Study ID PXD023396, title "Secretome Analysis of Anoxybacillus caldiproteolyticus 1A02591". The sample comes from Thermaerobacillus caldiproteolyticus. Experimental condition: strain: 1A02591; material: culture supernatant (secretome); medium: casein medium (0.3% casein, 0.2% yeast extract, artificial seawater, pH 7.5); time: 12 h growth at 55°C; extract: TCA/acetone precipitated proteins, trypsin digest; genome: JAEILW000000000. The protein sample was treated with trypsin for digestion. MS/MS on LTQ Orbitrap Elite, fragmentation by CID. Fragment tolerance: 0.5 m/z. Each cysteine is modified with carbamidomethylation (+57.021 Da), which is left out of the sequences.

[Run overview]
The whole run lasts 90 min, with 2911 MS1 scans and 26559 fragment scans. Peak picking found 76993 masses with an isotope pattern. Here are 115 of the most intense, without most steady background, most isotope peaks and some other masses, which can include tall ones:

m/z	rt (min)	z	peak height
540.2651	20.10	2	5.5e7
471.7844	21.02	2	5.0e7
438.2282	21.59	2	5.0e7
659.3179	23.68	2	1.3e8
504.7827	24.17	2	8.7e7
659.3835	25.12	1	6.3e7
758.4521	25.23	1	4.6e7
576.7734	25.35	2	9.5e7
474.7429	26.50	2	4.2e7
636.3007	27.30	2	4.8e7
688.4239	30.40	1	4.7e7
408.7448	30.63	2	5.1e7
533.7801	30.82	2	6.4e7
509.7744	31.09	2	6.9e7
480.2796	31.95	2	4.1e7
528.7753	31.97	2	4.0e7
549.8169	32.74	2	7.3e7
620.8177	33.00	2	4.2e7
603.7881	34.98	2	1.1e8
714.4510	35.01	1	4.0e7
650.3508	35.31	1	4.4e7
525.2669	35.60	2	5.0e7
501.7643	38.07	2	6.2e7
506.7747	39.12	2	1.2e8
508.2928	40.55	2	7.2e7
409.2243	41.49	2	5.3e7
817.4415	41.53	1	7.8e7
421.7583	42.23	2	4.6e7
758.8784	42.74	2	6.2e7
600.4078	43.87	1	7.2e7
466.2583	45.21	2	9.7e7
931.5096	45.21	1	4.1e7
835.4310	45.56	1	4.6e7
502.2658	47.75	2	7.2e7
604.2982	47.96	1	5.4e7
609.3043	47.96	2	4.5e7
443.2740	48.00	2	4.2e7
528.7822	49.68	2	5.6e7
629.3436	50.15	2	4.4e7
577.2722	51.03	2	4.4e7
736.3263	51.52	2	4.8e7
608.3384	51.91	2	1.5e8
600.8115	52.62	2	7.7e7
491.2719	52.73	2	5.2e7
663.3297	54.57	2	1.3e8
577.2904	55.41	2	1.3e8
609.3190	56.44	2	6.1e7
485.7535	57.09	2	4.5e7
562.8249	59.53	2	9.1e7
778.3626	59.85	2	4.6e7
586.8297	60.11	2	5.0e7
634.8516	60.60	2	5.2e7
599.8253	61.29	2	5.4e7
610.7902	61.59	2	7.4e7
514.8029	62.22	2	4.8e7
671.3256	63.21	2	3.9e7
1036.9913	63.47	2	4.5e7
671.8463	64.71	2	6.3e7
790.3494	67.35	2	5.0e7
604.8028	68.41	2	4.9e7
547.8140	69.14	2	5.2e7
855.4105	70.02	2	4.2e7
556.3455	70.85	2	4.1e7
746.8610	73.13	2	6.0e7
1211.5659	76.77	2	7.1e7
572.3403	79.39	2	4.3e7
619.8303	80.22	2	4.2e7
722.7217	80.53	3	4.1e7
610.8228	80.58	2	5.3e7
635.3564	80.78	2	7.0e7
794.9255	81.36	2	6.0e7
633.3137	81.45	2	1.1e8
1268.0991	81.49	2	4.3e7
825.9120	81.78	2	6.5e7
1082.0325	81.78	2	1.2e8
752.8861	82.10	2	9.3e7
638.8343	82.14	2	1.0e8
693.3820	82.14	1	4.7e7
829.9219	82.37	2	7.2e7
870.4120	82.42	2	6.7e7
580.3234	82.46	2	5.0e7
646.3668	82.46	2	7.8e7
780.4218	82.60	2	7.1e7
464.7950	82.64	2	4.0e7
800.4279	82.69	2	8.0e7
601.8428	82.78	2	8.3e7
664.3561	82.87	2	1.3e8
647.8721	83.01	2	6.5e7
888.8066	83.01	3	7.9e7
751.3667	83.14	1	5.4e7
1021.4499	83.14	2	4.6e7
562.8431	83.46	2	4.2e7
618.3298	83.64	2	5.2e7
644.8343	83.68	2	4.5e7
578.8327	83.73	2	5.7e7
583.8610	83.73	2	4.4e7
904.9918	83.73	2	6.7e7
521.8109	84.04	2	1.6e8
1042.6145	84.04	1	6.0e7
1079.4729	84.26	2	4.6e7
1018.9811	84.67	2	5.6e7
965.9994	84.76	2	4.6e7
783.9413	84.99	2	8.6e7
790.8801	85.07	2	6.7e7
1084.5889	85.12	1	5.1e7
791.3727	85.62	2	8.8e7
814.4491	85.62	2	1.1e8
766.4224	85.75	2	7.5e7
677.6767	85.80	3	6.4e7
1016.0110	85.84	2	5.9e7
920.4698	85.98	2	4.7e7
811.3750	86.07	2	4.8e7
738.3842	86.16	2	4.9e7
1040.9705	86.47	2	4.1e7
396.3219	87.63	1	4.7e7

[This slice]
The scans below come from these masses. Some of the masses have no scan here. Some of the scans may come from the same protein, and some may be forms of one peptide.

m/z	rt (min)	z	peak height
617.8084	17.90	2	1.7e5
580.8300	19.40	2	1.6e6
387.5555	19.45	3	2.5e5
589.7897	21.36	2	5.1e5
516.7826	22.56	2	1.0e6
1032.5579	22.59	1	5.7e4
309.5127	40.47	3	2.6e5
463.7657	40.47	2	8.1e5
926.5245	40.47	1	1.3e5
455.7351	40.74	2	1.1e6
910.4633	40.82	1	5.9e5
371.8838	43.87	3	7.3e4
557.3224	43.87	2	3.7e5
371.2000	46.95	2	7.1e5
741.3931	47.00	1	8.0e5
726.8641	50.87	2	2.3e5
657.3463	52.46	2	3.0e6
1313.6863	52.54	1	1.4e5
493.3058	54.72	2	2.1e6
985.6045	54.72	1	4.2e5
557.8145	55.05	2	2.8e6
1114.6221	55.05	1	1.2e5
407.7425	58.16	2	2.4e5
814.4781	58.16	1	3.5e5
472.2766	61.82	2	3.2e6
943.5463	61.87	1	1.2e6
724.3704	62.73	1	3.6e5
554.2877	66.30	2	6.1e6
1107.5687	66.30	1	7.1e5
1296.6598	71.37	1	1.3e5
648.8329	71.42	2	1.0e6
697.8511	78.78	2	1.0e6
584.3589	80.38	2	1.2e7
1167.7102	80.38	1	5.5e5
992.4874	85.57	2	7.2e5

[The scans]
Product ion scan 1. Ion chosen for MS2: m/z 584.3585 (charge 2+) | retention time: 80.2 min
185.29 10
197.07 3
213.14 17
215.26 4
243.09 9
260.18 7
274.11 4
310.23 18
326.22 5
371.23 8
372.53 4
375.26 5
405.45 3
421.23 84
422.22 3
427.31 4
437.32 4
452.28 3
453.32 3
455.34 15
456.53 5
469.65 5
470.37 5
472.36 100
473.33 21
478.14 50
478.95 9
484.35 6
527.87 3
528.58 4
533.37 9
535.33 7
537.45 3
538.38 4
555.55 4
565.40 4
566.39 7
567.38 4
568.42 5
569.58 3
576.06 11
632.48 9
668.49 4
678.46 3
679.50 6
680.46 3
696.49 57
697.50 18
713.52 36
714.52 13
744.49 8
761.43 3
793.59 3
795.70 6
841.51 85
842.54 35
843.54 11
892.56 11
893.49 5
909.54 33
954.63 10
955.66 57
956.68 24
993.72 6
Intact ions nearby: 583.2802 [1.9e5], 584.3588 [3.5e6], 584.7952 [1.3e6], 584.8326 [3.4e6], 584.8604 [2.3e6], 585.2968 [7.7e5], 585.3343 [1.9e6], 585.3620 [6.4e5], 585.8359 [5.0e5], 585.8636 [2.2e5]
Peak annotations: 185.29: a2 | 213.14: b2 | 274.11: y2 | 326.22: b3 | 375.26: y3 | 427.31: a4 | 437.32: b4-H2O | 455.34: b4 | 456.53: b4 13C | 472.36: y4 | 473.33: y4 13C | 527.87: y9++ | 565.40: b5-H2O | 566.39: b5-NH3 | 568.42: y5-NH3 | 668.49: a6 | 678.46: b6-H2O | 679.50: b6-NH3 | 680.46: b6-NH3 13C | 696.49: b6 | 697.50: b6 13C | 713.52: y6 | 714.52: y6 13C | 793.59: b7 | 842.54: y7 | 843.54: y7 13C | 955.66: y8 | 956.68: y8 13C | 993.72: b9
Possible peptides:
- IVLEQIPTVR (99%)
From: Putative Zn-dependent peptidase (HNR31_000712, A0A7V9Z4K1, Thermaerobacillus caldiproteolyticus)

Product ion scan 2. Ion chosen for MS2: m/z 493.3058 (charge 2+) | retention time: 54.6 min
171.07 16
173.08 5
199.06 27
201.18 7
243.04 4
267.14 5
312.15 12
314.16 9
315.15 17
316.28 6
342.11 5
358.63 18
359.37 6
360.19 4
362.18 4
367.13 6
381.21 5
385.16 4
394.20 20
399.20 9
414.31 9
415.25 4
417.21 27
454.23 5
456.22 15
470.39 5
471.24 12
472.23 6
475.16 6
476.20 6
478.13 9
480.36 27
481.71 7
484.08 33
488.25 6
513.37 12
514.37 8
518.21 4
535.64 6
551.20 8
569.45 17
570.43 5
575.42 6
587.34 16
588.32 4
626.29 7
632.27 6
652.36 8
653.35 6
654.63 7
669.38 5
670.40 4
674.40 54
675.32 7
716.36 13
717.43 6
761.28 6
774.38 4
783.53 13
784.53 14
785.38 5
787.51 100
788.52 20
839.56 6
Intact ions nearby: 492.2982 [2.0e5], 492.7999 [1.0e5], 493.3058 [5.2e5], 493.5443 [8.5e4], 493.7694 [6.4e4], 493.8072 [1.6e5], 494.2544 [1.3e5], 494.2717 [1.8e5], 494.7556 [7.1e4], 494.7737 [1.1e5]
Peak annotations: 171.07: a2 | 199.06: b2 | 312.15: b3 | 360.19: y3 | 381.21: b4-H2O | 394.20: y8++ | 399.20: b4 | 417.21: y4 | 471.24: y5-NH3 | 480.36: b5-H2O | 484.08: p-H2O++ | 488.25: y5 | 569.45: b6 | 570.43: b6 13C | 587.34: y6 | 588.32: y6 13C | 626.29: b7 | 674.40: y7 | 675.32: y7 13C | 787.51: y8 | 788.52: y8 13C | 839.56: b9
Possible peptides:
- VVISVAGNVK (99%)
From: Putative Zn-dependent peptidase (HNR31_000712, A0A7V9Z4K1, Thermaerobacillus caldiproteolyticus)

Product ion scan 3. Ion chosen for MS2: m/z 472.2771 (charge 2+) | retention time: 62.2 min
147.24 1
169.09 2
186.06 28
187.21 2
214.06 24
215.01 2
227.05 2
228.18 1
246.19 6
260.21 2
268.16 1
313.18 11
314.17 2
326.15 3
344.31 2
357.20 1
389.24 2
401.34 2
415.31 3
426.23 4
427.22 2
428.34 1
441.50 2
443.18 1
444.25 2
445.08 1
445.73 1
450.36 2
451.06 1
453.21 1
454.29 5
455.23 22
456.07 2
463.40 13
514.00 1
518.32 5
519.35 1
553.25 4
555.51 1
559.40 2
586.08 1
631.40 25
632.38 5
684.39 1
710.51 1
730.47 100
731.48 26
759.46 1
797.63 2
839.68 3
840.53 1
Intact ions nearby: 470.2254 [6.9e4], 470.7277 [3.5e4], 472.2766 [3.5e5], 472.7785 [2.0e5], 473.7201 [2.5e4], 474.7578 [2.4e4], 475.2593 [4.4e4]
Peak annotations: 186.06: a2 | 214.06: b2 | 313.18: b3 | 415.31: y7++ | 426.23: b4 | 463.40: p-H2O++ | 518.32: y4 | 519.35: y4 13C | 631.40: y5 | 632.38: y5 13C | 730.47: y6 | 731.48: y6 13C
Possible peptides:
- NVVLEEIK (99%)
From: Putative Zn-dependent peptidase (HNR31_000712, A0A7V9Z4K1, Thermaerobacillus caldiproteolyticus)

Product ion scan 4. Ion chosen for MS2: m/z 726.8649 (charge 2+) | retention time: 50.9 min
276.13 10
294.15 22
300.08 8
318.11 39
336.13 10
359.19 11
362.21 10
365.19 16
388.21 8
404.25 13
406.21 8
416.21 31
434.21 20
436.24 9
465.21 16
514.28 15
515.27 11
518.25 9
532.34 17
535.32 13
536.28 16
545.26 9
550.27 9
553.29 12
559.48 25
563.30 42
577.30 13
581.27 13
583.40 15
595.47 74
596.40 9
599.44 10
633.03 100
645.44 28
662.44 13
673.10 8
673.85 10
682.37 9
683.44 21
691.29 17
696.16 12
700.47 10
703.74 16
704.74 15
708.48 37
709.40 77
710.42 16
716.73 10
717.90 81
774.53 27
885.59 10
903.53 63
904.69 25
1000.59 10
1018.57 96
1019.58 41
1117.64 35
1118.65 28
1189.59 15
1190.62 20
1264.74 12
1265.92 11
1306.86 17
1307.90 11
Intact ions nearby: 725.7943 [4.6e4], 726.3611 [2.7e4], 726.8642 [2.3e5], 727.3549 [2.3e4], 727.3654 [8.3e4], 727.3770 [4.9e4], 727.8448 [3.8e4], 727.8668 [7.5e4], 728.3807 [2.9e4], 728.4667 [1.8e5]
Peak annotations: 276.13: y2 | 318.11: b3-H2O | 336.13: b3 | 404.25: y3 | 532.34: y4 or b5-H2O | 550.27: b5 | 559.48: y9++ | 633.03: y10++ | 645.44: y5 | 683.44: y11++ | 717.90: p-H2O++ | 774.53: y6 | 903.53: y7 | 904.69: y7 13C | 1000.59: y8-H2O | 1018.57: y8 | 1019.58: y8 13C | 1117.64: y9 | 1118.65: y9 13C | 1264.74: y10 | 1265.92: y10 13C
Possible peptides:
- STFVDEELQKEK (99%)
From: Putative Zn-dependent peptidase (HNR31_000712, A0A7V9Z4K1, Thermaerobacillus caldiproteolyticus)

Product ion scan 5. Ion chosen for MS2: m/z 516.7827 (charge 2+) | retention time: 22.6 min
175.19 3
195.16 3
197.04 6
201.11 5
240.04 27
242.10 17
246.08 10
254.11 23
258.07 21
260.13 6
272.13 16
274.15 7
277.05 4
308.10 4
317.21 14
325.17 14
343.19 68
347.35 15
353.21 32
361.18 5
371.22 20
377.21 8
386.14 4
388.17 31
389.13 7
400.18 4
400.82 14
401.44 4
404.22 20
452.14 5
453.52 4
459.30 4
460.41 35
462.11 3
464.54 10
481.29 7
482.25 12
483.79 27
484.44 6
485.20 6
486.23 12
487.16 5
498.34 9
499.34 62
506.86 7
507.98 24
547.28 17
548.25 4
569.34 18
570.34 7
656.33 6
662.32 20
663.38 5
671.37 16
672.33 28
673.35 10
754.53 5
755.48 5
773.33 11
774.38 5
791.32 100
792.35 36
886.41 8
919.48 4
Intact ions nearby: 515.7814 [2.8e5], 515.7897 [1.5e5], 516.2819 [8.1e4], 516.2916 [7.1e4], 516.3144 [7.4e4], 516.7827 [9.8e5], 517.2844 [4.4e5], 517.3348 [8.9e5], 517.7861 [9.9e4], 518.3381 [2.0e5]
Peak annotations: 242.10: b2 | 258.07: y2-H2O | 272.13: b5++ | 274.15: y5++ | 343.19: a3 | 353.21: b3-H2O | 371.22: b3 | 377.21: y3 | 460.41: y8++ | 486.23: b4 | 487.16: b4 13C | 507.98: p-H2O++ | 547.28: y5 | 548.25: y5 13C | 656.33: b6 | 662.32: y6 | 663.38: y6 13C | 773.33: y7-H2O | 791.32: y7 | 792.35: y7 13C | 886.41: b8 | 919.48: y8
Possible peptides:
- LKEDGITEK (99%)
From: Putative Zn-dependent peptidase (HNR31_000712, A0A7V9Z4K1, Thermaerobacillus caldiproteolyticus)

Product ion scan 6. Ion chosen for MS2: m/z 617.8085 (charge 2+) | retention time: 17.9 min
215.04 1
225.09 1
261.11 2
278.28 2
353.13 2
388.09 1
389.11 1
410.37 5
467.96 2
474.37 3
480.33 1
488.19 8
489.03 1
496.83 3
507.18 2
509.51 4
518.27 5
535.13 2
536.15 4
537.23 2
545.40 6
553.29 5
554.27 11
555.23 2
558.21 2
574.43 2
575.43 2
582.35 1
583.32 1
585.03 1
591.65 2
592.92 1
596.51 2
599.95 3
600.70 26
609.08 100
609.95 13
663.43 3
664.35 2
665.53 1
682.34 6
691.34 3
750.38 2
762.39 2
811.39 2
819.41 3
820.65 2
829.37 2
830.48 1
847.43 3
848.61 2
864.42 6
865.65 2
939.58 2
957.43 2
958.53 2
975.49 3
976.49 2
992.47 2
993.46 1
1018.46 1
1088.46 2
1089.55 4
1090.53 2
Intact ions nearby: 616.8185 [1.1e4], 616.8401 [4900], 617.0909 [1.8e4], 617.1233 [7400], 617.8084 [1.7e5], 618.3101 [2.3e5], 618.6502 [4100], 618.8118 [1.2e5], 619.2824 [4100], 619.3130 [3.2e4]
Peak annotations: 261.11: y2-NH3 | 496.83: y8++ | 518.27: y4-NH3 | 535.13: y4 | 553.29: y9++ | 554.27: b5-H2O | 609.08: p-H2O++ | 663.43: y5 | 682.34: b6-H2O | 750.38: y6 | 811.39: b7-H2O | 847.43: y7-NH3 | 848.61: y7-NH3 13C | 864.42: y7 | 957.43: b8 | 975.49: y8-NH3 | 976.49: y8-NH3 13C
Possible peptides:
- ELQNSKEQMK (99%)
From: Putative Zn-dependent peptidase (HNR31_000712, A0A7V9Z4K1, Thermaerobacillus caldiproteolyticus)

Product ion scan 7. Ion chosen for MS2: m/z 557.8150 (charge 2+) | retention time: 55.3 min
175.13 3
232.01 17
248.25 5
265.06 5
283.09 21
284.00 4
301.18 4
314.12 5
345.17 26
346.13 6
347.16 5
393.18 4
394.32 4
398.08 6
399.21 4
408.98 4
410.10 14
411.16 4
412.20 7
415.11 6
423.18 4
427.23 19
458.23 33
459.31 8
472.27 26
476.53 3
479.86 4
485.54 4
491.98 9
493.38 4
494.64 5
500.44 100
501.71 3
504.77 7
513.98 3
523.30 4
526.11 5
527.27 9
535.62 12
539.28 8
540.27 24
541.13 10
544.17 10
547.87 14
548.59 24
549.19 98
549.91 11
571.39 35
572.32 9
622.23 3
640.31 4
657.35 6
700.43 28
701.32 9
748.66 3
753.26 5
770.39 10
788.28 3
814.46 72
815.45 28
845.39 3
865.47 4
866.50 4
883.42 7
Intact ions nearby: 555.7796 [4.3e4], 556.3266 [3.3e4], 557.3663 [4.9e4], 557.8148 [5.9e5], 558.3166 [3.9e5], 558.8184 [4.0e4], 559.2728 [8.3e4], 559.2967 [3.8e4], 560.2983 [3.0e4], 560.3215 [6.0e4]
Peak annotations: 175.13: y1 | 232.01: y2 | 283.09: b3-H2O | 301.18: b3 | 345.17: y3 | 398.08: b4-NH3 | 415.11: b4 | 458.23: y4 | 459.31: y4 13C | 472.27: y8++ | 500.44: y9++ | 526.11: b5-H2O | 527.27: b5-NH3 | 544.17: b5 | 549.19: p-H2O++ | 571.39: y5 | 572.32: y5 13C | 640.31: b6-NH3 | 657.35: b6 | 700.43: y6 | 701.32: y6 13C | 753.26: b7-NH3 | 770.39: b7 | 814.46: y7 | 815.45: y7 13C | 865.47: b8-H2O | 883.42: b8
Possible peptides:
- N[Deamidated]GKNELLLGR (45%)
From: Putative Zn-dependent peptidase (HNR31_000712, A0A7V9Z4K1, Thermaerobacillus caldiproteolyticus), if the peptide is right

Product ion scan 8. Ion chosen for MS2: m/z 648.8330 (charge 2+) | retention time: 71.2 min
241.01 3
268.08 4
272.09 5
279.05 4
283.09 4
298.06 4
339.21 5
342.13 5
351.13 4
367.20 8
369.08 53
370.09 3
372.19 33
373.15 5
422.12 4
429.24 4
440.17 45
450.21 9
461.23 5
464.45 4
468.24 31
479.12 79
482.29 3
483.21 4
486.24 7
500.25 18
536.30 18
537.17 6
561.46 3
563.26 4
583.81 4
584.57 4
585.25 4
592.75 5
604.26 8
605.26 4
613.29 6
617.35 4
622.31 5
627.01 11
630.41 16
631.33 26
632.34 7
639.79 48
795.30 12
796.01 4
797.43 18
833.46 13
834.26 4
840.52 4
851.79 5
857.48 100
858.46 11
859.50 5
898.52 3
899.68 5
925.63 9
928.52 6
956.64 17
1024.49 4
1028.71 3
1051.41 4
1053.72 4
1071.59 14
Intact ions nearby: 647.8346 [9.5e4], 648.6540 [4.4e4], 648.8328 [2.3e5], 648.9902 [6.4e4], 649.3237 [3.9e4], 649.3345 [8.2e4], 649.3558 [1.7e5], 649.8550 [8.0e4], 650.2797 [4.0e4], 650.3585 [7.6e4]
Peak annotations: 241.01: b2 | 351.13: b3-H2O | 369.08: b3 | 370.09: b3 13C | 372.19: y3 | 373.15: y3 13C | 422.12: b4-H2O | 429.24: y7++ | 440.17: b4 | 482.29: y4-H2O | 483.21: y4-NH3 | 500.25: y4 | 537.17: b5 | 622.31: a6 | 630.41: y5-NH3 | 639.79: p-H2O++ | 797.43: b7 | 840.52: y7-NH3 | 857.48: y7 | 858.46: y7 13C | 928.52: y8
Possible peptides:
- [Gln->pyro-Glu]-QEQAPIFQPQK (99%)
From: Putative Zn-dependent peptidase (HNR31_000712, A0A7V9Z4K1, Thermaerobacillus caldiproteolyticus)

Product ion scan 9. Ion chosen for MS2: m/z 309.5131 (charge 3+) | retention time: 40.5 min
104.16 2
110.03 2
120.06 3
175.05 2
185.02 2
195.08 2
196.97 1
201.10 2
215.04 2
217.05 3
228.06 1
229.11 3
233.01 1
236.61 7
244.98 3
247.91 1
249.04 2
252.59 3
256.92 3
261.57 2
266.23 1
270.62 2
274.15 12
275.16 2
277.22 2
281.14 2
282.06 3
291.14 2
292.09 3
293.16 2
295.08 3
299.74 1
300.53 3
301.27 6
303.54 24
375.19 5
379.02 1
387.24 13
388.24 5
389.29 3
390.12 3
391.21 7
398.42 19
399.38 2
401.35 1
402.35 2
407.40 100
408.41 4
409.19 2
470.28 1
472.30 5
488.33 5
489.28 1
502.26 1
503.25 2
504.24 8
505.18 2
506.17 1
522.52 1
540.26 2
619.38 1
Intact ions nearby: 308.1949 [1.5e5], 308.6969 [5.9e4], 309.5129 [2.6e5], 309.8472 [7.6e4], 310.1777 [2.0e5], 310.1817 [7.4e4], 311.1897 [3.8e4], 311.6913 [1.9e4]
Peak annotations: 274.15: y2 | 303.54: p-H2O+++ | 387.24: y3 | 388.24: y3 13C | 398.42: y7-H2O++ | 407.40: y7++ | 488.33: y4 | 489.28: y4 13C
Possible peptides:
- IGHMTLVR (99%)
From: Histidinol-phosphatase (HNR31_000577, A0A7V9Z4K4, Thermaerobacillus caldiproteolyticus)

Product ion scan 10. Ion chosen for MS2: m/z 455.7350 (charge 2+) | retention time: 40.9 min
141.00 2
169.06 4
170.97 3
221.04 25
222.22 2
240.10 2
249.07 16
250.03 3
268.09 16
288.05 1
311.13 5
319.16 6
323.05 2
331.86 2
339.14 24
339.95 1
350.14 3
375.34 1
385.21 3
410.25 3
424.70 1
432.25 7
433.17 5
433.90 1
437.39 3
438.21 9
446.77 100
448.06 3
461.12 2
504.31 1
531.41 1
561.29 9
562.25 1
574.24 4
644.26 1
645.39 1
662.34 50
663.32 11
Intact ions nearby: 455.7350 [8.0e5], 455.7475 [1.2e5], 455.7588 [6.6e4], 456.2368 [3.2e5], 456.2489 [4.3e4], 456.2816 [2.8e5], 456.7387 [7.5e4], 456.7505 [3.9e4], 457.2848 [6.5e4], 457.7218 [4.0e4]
Peak annotations: 221.04: a2 | 249.07: b2 | 350.14: b3 | 446.77: p-H2O++ | 561.29: y5 | 562.25: y5 13C | 662.34: y6 | 663.32: y6 13C
Possible peptides:
- TFTGESLR (99%)
From: Putative Zn-dependent peptidase (HNR31_000712, A0A7V9Z4K1, Thermaerobacillus caldiproteolyticus)

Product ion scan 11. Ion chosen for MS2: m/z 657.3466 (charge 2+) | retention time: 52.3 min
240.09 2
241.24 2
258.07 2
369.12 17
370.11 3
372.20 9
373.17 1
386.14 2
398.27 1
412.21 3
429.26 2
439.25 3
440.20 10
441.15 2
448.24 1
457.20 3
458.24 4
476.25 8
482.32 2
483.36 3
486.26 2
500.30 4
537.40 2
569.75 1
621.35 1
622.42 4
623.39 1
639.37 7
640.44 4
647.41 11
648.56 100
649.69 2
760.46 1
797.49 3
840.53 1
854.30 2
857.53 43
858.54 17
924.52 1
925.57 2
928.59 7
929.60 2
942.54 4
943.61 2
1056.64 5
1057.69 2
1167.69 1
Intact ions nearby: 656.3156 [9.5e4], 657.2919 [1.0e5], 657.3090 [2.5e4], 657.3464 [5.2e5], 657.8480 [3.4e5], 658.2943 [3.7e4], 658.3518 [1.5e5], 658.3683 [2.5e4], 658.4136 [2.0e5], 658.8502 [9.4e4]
Against scan 8, this peptide measures about 17.03 Da heavier. Recurring here: scan 8's y3, y4, y7 and y8. Shifted by that mass: scan 8's b2 to 258.07, b4 to 457.20.
Peak annotations: 240.09: b2-H2O | 258.07: b2 | 369.12: b3-NH3 | 370.11: b3-NH3 13C | 372.20: y3 | 373.17: y3 13C | 439.25: b4-H2O | 440.20: b4-NH3 | 441.15: b4-NH3 13C | 457.20: b4 | 482.32: y4-H2O | 483.36: y4-NH3 | 500.30: y4 | 639.37: a6 | 647.41: y5 | 648.56: p-H2O++ | 797.49: b7-NH3 | 857.53: y7 | 858.54: y7 13C | 924.52: b8-H2O | 925.57: b8-NH3 | 928.59: y8 | 929.60: y8 13C | 942.54: b8 | 943.61: b8 13C | 1056.64: y9 | 1057.69: y9 13C
Possible peptides:
- QEQAPIFQPQK (99%)
From: Putative Zn-dependent peptidase (HNR31_000712, A0A7V9Z4K1, Thermaerobacillus caldiproteolyticus)

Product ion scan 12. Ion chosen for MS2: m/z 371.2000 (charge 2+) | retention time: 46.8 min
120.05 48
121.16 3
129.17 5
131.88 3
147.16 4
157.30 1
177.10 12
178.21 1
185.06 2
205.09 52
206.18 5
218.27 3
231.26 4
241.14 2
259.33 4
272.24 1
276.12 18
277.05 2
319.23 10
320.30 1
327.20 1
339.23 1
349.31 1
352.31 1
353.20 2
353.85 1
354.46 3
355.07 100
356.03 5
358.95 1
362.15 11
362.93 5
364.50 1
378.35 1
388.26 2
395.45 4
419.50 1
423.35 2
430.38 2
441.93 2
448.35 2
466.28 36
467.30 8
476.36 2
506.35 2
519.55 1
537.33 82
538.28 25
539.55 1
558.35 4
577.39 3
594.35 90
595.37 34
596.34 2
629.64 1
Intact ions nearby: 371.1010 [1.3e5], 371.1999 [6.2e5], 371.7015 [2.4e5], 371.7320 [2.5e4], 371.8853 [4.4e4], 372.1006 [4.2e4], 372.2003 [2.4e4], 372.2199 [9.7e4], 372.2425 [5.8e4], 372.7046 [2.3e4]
Peak annotations: 129.17: y1-H2O | 147.16: y1 | 177.10: a2 | 205.09: b2 | 218.27: y2 | 276.12: b3 | 319.23: y3 | 362.15: p-H2O++ | 448.35: y4-H2O | 466.28: y4 | 467.30: y4 13C | 537.33: y5 | 538.28: y5 13C | 594.35: y6
Possible peptides:
- FGAFTAK (99%)
From: Putative Zn-dependent peptidase (HNR31_000712, A0A7V9Z4K1, Thermaerobacillus caldiproteolyticus)

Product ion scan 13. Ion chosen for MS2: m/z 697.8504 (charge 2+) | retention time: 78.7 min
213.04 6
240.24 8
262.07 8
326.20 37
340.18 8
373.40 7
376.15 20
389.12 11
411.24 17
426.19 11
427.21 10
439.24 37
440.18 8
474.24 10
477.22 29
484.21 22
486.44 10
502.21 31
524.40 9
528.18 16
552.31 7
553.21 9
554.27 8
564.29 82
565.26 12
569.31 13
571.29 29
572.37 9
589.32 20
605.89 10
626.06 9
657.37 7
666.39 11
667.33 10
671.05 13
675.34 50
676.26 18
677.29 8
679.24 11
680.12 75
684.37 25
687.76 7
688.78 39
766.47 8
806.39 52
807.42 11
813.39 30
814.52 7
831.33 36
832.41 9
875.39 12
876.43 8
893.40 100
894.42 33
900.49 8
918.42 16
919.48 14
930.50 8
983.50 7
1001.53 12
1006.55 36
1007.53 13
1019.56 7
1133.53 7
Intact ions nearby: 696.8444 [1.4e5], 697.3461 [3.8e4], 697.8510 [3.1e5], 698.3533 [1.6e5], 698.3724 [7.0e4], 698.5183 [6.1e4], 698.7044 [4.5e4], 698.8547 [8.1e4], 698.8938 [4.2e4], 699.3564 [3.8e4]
Peak annotations: 262.07: y2 | 376.15: y3 | 389.12: b4 | 474.24: a5 | 477.22: y4 | 484.21: b5-H2O | 502.21: b5 | 564.29: y5 | 565.26: y5 13C | 569.31: y10++ | 571.29: b6-H2O | 572.37: b6-H2O 13C | 589.32: b6 | 626.06: y11++ | 684.37: b7-H2O | 688.78: p-H2O++ | 806.39: y7 | 807.42: y7 13C | 813.39: b8-H2O | 814.52: b8-H2O 13C | 831.33: b8 | 832.41: b8 13C | 875.39: y8-H2O | 893.40: y8 | 894.42: y8 13C | 900.49: b9-H2O | 918.42: b9 | 1001.53: b10-H2O | 1006.55: y9 | 1007.53: y9 13C | 1019.56: b10 | 1133.53: b11
Possible peptides:
- GSLMLSLESTNSR (99%)
From: Putative Zn-dependent peptidase (HNR31_000712, A0A7V9Z4K1, Thermaerobacillus caldiproteolyticus)

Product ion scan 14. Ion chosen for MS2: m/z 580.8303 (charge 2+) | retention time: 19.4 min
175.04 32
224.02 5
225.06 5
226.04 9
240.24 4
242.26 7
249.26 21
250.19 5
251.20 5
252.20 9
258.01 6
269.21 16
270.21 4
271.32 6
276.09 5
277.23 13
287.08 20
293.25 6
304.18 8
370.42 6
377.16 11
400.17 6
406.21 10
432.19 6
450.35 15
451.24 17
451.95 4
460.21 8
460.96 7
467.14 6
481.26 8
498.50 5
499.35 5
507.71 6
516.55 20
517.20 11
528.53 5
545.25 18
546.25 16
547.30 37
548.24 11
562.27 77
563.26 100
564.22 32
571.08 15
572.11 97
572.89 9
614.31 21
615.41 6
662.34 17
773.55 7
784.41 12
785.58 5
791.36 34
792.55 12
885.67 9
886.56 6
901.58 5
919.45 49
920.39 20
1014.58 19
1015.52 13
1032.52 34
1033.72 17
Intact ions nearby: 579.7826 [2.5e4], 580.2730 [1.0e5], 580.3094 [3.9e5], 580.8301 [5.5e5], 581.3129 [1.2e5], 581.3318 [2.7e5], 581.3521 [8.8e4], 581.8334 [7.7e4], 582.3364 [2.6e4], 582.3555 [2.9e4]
Compared with scan 5, the neutral mass is about 128.10 Da heavier. Shared peaks include scan 5's y3, y5, y6, y7, y8 and y8++. Moved by the same mass: that scan's b3 to 499.35 (b4 here), b4 to 614.31 (b5 here), b6 to 784.41 (b7 here), b8 to 1014.58 (b9 here).
Peak annotations: 225.06: b2-NH3 | 242.26: b2 | 276.09: y2 | 377.16: y3 | 451.24: y8-H2O++ | 460.21: y8++ | 481.26: b4-H2O | 499.35: b4 | 547.30: y5 | 548.24: y5 13C | 572.11: p-H2O++ | 614.31: b5 | 615.41: b5 13C | 662.34: y6 | 784.41: b7 | 785.58: b7 13C | 791.36: y7 | 792.55: y7 13C | 901.58: y8-H2O | 919.45: y8 | 920.39: y8 13C | 1014.58: b9 | 1032.52: y9 | 1033.72: y9 13C
Possible peptides:
- KLKEDGITEK (99%)
From: Putative Zn-dependent peptidase (HNR31_000712, A0A7V9Z4K1, Thermaerobacillus caldiproteolyticus)

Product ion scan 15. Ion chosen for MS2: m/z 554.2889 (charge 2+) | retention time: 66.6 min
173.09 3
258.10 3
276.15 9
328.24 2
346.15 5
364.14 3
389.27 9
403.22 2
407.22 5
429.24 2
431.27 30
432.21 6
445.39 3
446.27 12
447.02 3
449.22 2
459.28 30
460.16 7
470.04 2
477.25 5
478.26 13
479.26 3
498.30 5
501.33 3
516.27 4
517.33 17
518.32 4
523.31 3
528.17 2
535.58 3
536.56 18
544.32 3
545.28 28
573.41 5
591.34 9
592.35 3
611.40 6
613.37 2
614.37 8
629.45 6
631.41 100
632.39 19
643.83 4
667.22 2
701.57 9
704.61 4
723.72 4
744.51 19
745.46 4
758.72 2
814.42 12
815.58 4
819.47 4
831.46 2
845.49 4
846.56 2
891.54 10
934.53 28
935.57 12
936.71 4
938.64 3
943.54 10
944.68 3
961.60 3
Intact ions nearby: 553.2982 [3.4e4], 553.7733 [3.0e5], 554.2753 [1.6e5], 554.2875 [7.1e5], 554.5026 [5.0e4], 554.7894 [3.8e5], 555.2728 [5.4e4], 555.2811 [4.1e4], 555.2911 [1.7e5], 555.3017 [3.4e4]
Peak annotations: 258.10: y2-H2O | 276.15: y2 | 346.15: b3-H2O | 364.14: b3 | 389.27: y3 | 446.27: y7++ | 459.28: b4-H2O | 460.16: b4-H2O 13C | 477.25: b4 | 517.33: y4 | 518.32: y4 13C | 545.28: p-H2O++ | 591.34: b5 | 592.35: b5 13C | 613.37: y5-H2O | 614.37: y5-NH3 | 631.41: y5 | 632.39: y5 13C | 744.51: y6 | 745.46: y6 13C | 814.42: b7-H2O | 815.58: b7-H2O 13C | 891.54: y7 | 943.54: b8-H2O | 944.68: b8-H2O 13C
Possible peptides:
- ESFINQIEK (99%)
From: Putative Zn-dependent peptidase (HNR31_000712, A0A7V9Z4K1, Thermaerobacillus caldiproteolyticus)

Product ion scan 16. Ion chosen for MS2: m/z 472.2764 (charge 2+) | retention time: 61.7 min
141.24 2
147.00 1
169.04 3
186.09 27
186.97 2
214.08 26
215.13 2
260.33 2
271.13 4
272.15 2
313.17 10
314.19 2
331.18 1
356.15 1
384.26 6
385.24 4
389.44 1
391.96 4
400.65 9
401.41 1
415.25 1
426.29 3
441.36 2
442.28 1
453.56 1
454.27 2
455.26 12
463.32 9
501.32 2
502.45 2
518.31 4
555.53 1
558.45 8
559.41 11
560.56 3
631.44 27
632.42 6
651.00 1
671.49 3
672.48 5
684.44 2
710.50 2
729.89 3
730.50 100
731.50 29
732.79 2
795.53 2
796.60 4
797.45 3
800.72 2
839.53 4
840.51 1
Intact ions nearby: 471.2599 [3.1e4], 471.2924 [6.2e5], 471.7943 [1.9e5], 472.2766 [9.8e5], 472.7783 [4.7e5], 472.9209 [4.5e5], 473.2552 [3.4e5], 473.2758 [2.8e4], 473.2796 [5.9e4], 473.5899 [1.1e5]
The same precursor as scan 3. Shared peaks include that scan's b2, b3, b4, y4, y5 and y6.
Peak annotations: 186.09: a2 | 214.08: b2 | 260.33: y2 | 313.17: b3 | 426.29: b4 | 463.32: p-H2O++ | 518.31: y4 | 631.44: y5 | 632.42: y5 13C | 730.50: y6 | 731.50: y6 13C | 797.45: b7
Possible peptides:
- NVVLEEIK (99%)
From: Putative Zn-dependent peptidase (HNR31_000712, A0A7V9Z4K1, Thermaerobacillus caldiproteolyticus)

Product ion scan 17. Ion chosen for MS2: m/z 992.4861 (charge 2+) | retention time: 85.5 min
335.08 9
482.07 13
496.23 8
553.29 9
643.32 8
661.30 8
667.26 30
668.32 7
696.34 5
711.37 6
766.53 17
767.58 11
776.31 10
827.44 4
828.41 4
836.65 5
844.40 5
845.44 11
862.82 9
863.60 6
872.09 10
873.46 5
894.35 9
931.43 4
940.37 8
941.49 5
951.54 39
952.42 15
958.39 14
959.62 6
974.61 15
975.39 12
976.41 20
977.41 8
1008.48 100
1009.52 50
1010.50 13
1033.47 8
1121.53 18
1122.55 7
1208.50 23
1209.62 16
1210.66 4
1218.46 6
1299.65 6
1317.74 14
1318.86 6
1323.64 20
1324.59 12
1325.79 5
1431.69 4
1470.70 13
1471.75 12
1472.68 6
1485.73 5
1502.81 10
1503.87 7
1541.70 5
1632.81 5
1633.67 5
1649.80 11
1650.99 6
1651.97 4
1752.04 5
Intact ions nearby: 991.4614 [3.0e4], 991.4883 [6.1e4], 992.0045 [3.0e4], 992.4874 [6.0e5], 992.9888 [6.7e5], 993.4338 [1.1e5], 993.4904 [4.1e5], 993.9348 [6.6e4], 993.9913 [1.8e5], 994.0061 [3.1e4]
Peak annotations: 335.08: y3 | 482.07: y4 | 496.23: b5-H2O | 553.29: y5 | 643.32: b6-H2O | 661.30: b6 | 667.26: y6 | 668.32: y6 13C | 766.53: y7 | 776.31: b7 | 845.44: b8-H2O | 894.35: y8 | 951.54: y9 | 952.42: y9 13C | 958.39: b9-H2O | 976.41: b9 | 977.41: b9 13C | 1008.48: y10 | 1009.52: y10 13C | 1033.47: b10 | 1121.53: y11 | 1122.55: y11 13C | 1208.50: y12 | 1209.62: y12 13C | 1218.46: b12 | 1299.65: b13-H2O | 1317.74: b13 | 1318.86: b13 13C | 1323.64: y13 | 1324.59: y13 13C | 1431.69: b14 | 1470.70: y14 | 1471.75: y14 13C | 1485.73: b15-NH3 | 1502.81: b15 | 1503.87: b15 13C | 1541.70: y15 | 1632.81: b16-NH3 | 1633.67: b16-NH3 13C | 1649.80: b16 | 1650.99: b16 13C
Possible peptides:
- EIAEAFDSIGGQVNAFTSK (99%)
From: Putative Zn-dependent peptidase (HNR31_000712, A0A7V9Z4K1, Thermaerobacillus caldiproteolyticus)

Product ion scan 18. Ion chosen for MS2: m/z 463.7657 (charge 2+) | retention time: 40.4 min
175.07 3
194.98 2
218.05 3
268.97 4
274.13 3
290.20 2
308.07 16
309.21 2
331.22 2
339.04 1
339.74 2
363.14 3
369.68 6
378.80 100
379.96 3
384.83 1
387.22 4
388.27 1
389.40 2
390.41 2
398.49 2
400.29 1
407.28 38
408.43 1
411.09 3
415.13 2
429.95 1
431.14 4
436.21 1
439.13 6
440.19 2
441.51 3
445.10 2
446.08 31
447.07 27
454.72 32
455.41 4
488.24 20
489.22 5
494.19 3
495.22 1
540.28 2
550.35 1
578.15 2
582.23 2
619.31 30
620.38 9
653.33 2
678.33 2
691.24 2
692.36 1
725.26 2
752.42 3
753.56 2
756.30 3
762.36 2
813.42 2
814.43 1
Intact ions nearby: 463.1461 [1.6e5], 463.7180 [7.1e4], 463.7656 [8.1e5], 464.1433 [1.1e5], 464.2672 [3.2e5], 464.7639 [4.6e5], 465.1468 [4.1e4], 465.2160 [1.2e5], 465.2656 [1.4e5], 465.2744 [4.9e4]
Same neutral mass as scan 9, at another charge and at about the same time. The peaks in common include that scan's y2, y3, y4 and y7++.
Peak annotations: 175.07: y1 | 274.13: y2 | 290.20: b3-H2O | 308.07: b3 | 378.80: y6++ | 387.22: y3 | 388.27: y3 13C | 407.28: y7++ | 439.13: b4 | 440.19: b4 13C | 454.72: p-H2O++ | 488.24: y4 | 489.22: y4 13C | 540.28: b5 | 619.31: y5 | 620.38: y5 13C | 752.42: b7 | 753.56: b7 13C | 756.30: y6 | 813.42: y7 | 814.43: y7 13C
Possible peptides:
- IGHMTLVR (99%)
From: Histidinol-phosphatase (HNR31_000577, A0A7V9Z4K4, Thermaerobacillus caldiproteolyticus)

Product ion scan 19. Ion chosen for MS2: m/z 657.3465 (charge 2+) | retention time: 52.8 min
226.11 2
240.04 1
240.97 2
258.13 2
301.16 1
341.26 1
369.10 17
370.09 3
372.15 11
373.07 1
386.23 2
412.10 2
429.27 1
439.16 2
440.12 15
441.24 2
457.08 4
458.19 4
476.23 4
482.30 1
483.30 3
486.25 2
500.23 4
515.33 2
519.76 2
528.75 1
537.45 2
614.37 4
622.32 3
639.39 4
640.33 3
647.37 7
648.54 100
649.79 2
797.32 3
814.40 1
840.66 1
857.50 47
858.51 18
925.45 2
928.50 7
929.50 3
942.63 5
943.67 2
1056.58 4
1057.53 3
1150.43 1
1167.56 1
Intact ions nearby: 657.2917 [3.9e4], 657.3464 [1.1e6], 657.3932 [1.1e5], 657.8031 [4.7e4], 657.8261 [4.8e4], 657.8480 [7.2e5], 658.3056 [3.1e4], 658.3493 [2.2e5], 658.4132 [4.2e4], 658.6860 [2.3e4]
Same precursor as scan 11 and at about the same time. The peaks in common include scan 11's b4, b8, y3, y4, y5, y7, y8 and y9.
Peak annotations: 240.04: b2-H2O | 240.97: b2-NH3 | 369.10: b3-NH3 | 370.09: b3-NH3 13C | 372.15: y3 | 373.07: y3 13C | 386.23: b3 | 439.16: b4-H2O | 440.12: b4-NH3 | 441.24: b4-NH3 13C | 457.08: b4 | 483.30: y4-NH3 | 500.23: y4 | 639.39: a6 | 647.37: y5 | 648.54: p-H2O++ | 797.32: b7-NH3 | 814.40: b7 | 857.50: y7 | 858.51: y7 13C | 928.50: y8 | 929.50: y8 13C | 942.63: b8 | 943.67: b8 13C | 1056.58: y9 | 1057.53: y9 13C
Possible peptides:
- QEQAPIFQPQK (99%)
From: Putative Zn-dependent peptidase (HNR31_000712, A0A7V9Z4K1, Thermaerobacillus caldiproteolyticus)

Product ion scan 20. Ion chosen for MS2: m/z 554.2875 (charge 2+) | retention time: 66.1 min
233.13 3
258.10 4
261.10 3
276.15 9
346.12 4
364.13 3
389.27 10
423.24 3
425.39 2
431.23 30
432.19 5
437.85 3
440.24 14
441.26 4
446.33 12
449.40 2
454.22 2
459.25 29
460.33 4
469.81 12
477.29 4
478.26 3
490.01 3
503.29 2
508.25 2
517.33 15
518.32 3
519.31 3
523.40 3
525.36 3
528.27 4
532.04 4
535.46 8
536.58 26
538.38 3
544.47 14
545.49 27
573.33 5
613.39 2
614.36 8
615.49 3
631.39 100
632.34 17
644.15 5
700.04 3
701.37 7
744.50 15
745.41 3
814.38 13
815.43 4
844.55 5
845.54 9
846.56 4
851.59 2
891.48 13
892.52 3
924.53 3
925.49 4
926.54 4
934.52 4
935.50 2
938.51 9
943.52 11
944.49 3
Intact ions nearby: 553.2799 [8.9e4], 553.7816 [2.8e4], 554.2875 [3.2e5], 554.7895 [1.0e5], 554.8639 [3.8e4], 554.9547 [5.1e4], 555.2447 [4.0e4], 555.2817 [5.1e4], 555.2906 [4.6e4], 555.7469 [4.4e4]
Same precursor as scan 15. The peaks in common include scan 15's b4, y2, y3, y4, y5, y6, y7 and y7++.
Peak annotations: 276.15: y2 | 346.12: b3-H2O | 364.13: b3 | 389.27: y3 | 446.33: y7++ | 459.25: b4-H2O | 460.33: b4-H2O 13C | 477.29: b4 | 517.33: y4 | 518.32: y4 13C | 545.49: p-H2O++ | 573.33: b5-H2O | 613.39: y5-H2O | 614.36: y5-NH3 | 615.49: y5-NH3 13C | 631.39: y5 | 632.34: y5 13C | 701.37: b6-H2O | 744.50: y6 | 745.41: y6 13C | 814.38: b7-H2O | 891.48: y7 | 892.52: y7 13C | 943.52: b8-H2O
Possible peptides:
- ESFINQIEK (99%)
From: Putative Zn-dependent peptidase (HNR31_000712, A0A7V9Z4K1, Thermaerobacillus caldiproteolyticus)

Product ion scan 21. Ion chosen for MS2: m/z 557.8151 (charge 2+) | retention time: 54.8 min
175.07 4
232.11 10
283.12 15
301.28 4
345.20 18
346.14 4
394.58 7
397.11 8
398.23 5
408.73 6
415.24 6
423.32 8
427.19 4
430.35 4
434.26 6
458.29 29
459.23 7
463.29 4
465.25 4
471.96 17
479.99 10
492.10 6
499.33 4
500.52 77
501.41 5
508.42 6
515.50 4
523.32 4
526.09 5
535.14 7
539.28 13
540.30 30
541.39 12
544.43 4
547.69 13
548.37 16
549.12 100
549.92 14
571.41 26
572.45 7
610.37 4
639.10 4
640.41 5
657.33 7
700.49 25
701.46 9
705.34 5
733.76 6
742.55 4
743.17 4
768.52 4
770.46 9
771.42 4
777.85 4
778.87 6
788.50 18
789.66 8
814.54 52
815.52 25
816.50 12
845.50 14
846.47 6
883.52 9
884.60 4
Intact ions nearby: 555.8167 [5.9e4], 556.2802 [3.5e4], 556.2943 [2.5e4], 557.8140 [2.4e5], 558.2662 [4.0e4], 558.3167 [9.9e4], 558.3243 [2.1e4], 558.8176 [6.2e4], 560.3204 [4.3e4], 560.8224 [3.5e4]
Peak annotations: 175.07: y1 | 232.11: y2 | 283.12: b3-H2O | 301.28: b3 | 345.20: y3 | 397.11: b4-H2O | 415.24: b4 | 458.29: y4 | 459.23: y4 13C | 471.96: y8++ | 500.52: y9++ | 549.12: p-H2O++ | 571.41: y5 | 572.45: y5 13C | 640.41: b6-NH3 | 657.33: b6 | 700.49: y6 | 701.46: y6 13C | 770.46: b7 | 771.42: b7 13C | 814.54: y7 | 815.52: y7 13C | 883.52: b8 | 884.60: b8 13C
Possible peptides:
- N[Deamidated]GKNELLLGR (95%)
From: Putative Zn-dependent peptidase (HNR31_000712, A0A7V9Z4K1, Thermaerobacillus caldiproteolyticus)

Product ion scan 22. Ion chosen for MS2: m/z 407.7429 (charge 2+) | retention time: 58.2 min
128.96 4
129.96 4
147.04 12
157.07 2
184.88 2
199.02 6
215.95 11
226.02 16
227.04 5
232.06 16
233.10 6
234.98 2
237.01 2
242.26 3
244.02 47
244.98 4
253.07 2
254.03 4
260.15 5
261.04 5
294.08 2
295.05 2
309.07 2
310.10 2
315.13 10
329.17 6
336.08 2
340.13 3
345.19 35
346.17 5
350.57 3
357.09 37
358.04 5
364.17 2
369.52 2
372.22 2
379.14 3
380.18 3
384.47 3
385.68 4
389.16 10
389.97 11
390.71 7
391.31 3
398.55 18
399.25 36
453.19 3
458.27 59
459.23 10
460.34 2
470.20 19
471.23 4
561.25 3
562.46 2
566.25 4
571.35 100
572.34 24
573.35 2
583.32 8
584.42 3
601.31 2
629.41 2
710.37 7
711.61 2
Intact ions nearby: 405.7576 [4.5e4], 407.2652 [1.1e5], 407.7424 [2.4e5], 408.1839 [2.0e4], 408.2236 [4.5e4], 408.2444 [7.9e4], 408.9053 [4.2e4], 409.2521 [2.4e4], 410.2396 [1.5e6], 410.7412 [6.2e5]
Relative to scan 21, this peptide measures about 300.14 Da lighter. Recurring here: scan 21's y2, y3, y4 and y5. Moved by the same mass: scan 21's b6 to 357.09 (b3 here), b7 to 470.20 (b4 here), b8 to 583.32 (b5 here).
Peak annotations: 215.95: a2 | 226.02: b2-H2O | 232.06: y2 | 244.02: b2 | 329.17: a3 | 340.13: b3-NH3 | 345.19: y3 | 357.09: b3 | 358.04: b3 13C | 398.55: p-H2O++ | 453.19: b4-NH3 | 458.27: y4 | 459.23: y4 13C | 470.20: b4 | 471.23: b4 13C | 566.25: b5-NH3 | 571.35: y5 | 572.34: y5 13C | 583.32: b5 | 584.42: b5 13C
Possible peptides:
- NELLLGR (99%)
From: Putative Zn-dependent peptidase (HNR31_000712, A0A7V9Z4K1, Thermaerobacillus caldiproteolyticus)

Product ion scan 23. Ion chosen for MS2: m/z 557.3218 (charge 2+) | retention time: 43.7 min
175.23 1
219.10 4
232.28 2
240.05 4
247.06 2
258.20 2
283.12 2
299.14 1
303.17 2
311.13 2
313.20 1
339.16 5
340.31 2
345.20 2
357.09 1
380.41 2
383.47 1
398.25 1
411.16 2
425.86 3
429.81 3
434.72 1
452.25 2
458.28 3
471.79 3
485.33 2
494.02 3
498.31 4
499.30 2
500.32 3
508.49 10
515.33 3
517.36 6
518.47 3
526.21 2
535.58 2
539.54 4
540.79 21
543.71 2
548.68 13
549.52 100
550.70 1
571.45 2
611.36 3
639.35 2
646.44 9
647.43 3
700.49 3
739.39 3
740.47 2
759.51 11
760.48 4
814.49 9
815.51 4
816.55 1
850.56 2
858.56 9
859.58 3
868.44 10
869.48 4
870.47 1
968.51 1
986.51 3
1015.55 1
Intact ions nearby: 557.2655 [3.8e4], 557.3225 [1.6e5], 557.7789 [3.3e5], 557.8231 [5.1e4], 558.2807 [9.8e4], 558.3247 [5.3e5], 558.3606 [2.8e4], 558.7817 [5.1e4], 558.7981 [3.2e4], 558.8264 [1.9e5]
Compared with scan 21, this peptide measures about 0.99 Da lighter. The peaks in common include scan 21's y4, y5, y6, y7, y8++ and y9++.
Peak annotations: 458.28: y4 | 471.79: y8++ | 500.32: y9++ | 515.33: a5 | 571.45: y5 | 700.49: y6 | 814.49: y7 | 815.51: y7 13C
Possible peptides:
- NGKNELLLGR (90%)
From: Putative Zn-dependent peptidase (HNR31_000712, A0A7V9Z4K1, Thermaerobacillus caldiproteolyticus)

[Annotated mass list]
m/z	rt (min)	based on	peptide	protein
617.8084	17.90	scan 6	ELQNSKEQMK	Putative Zn-dependent peptidase (A0A7V9Z4K1)
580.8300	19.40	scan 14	KLKEDGITEK	Putative Zn-dependent peptidase (A0A7V9Z4K1)
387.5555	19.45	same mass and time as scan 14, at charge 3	KLKEDGITEK	Putative Zn-dependent peptidase (A0A7V9Z4K1)
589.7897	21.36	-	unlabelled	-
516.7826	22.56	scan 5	LKEDGITEK	Putative Zn-dependent peptidase (A0A7V9Z4K1)
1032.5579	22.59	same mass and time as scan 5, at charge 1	LKEDGITEK	Putative Zn-dependent peptidase (A0A7V9Z4K1)
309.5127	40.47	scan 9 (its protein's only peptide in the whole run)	IGHMTLVR	Histidinol-phosphatase (A0A7V9Z4K4) (rests on one peptide)
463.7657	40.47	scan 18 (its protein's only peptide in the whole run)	IGHMTLVR	Histidinol-phosphatase (A0A7V9Z4K4) (rests on one peptide)
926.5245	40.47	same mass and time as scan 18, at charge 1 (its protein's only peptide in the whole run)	IGHMTLVR	Histidinol-phosphatase (A0A7V9Z4K4) (rests on one peptide)
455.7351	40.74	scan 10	TFTGESLR	Putative Zn-dependent peptidase (A0A7V9Z4K1)
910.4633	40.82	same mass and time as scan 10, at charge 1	TFTGESLR	Putative Zn-dependent peptidase (A0A7V9Z4K1)
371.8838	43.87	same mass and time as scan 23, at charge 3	NGKNELLLGR	Putative Zn-dependent peptidase (A0A7V9Z4K1)
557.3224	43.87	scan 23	NGKNELLLGR	Putative Zn-dependent peptidase (A0A7V9Z4K1)
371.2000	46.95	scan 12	FGAFTAK	Putative Zn-dependent peptidase (A0A7V9Z4K1)
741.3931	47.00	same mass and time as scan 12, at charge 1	FGAFTAK	Putative Zn-dependent peptidase (A0A7V9Z4K1)
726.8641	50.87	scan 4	STFVDEELQKEK	Putative Zn-dependent peptidase (A0A7V9Z4K1)
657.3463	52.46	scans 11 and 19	QEQAPIFQPQK	Putative Zn-dependent peptidase (A0A7V9Z4K1)
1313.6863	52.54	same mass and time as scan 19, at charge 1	QEQAPIFQPQK	Putative Zn-dependent peptidase (A0A7V9Z4K1)
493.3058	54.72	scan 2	VVISVAGNVK	Putative Zn-dependent peptidase (A0A7V9Z4K1)
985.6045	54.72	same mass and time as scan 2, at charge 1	VVISVAGNVK	Putative Zn-dependent peptidase (A0A7V9Z4K1)
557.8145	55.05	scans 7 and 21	N[Deamidated]GKNELLLGR	Putative Zn-dependent peptidase (A0A7V9Z4K1)
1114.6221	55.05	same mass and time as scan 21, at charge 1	N[Deamidated]GKNELLLGR	Putative Zn-dependent peptidase (A0A7V9Z4K1)
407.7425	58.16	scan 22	NELLLGR	Putative Zn-dependent peptidase (A0A7V9Z4K1)
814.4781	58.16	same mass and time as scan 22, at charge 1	NELLLGR	Putative Zn-dependent peptidase (A0A7V9Z4K1)
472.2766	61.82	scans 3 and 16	NVVLEEIK	Putative Zn-dependent peptidase (A0A7V9Z4K1)
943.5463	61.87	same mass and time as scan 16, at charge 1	NVVLEEIK	Putative Zn-dependent peptidase (A0A7V9Z4K1)
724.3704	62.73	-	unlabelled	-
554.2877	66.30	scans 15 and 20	ESFINQIEK	Putative Zn-dependent peptidase (A0A7V9Z4K1)
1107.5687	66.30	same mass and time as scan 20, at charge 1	ESFINQIEK	Putative Zn-dependent peptidase (A0A7V9Z4K1)
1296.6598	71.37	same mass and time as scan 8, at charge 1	[Gln->pyro-Glu]-QEQAPIFQPQK	Putative Zn-dependent peptidase (A0A7V9Z4K1)
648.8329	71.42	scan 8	[Gln->pyro-Glu]-QEQAPIFQPQK	Putative Zn-dependent peptidase (A0A7V9Z4K1)
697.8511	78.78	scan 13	GSLMLSLESTNSR	Putative Zn-dependent peptidase (A0A7V9Z4K1)
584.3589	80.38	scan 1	IVLEQIPTVR	Putative Zn-dependent peptidase (A0A7V9Z4K1)
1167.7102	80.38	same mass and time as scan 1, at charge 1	IVLEQIPTVR	Putative Zn-dependent peptidase (A0A7V9Z4K1)
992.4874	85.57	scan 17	EIAEAFDSIGGQVNAFTSK	Putative Zn-dependent peptidase (A0A7V9Z4K1)

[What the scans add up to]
- Scans 1, 2, 3, 4, 5, 6, 8, 10, 11, 12, 13, 14, 15, 16, 17, 19, 20, 21, 22 and 23: 15 peptides of Putative Zn-dependent peptidase (HNR31_000712, A0A7V9Z4K1, Thermaerobacillus caldiproteolyticus). These scans cover residues 13-22, 63-81, 109-128, 165-172, 184-202, 204-210, 215-225, 320-352 and 356-365 of its 414 residues. Scan 7 may belong here too.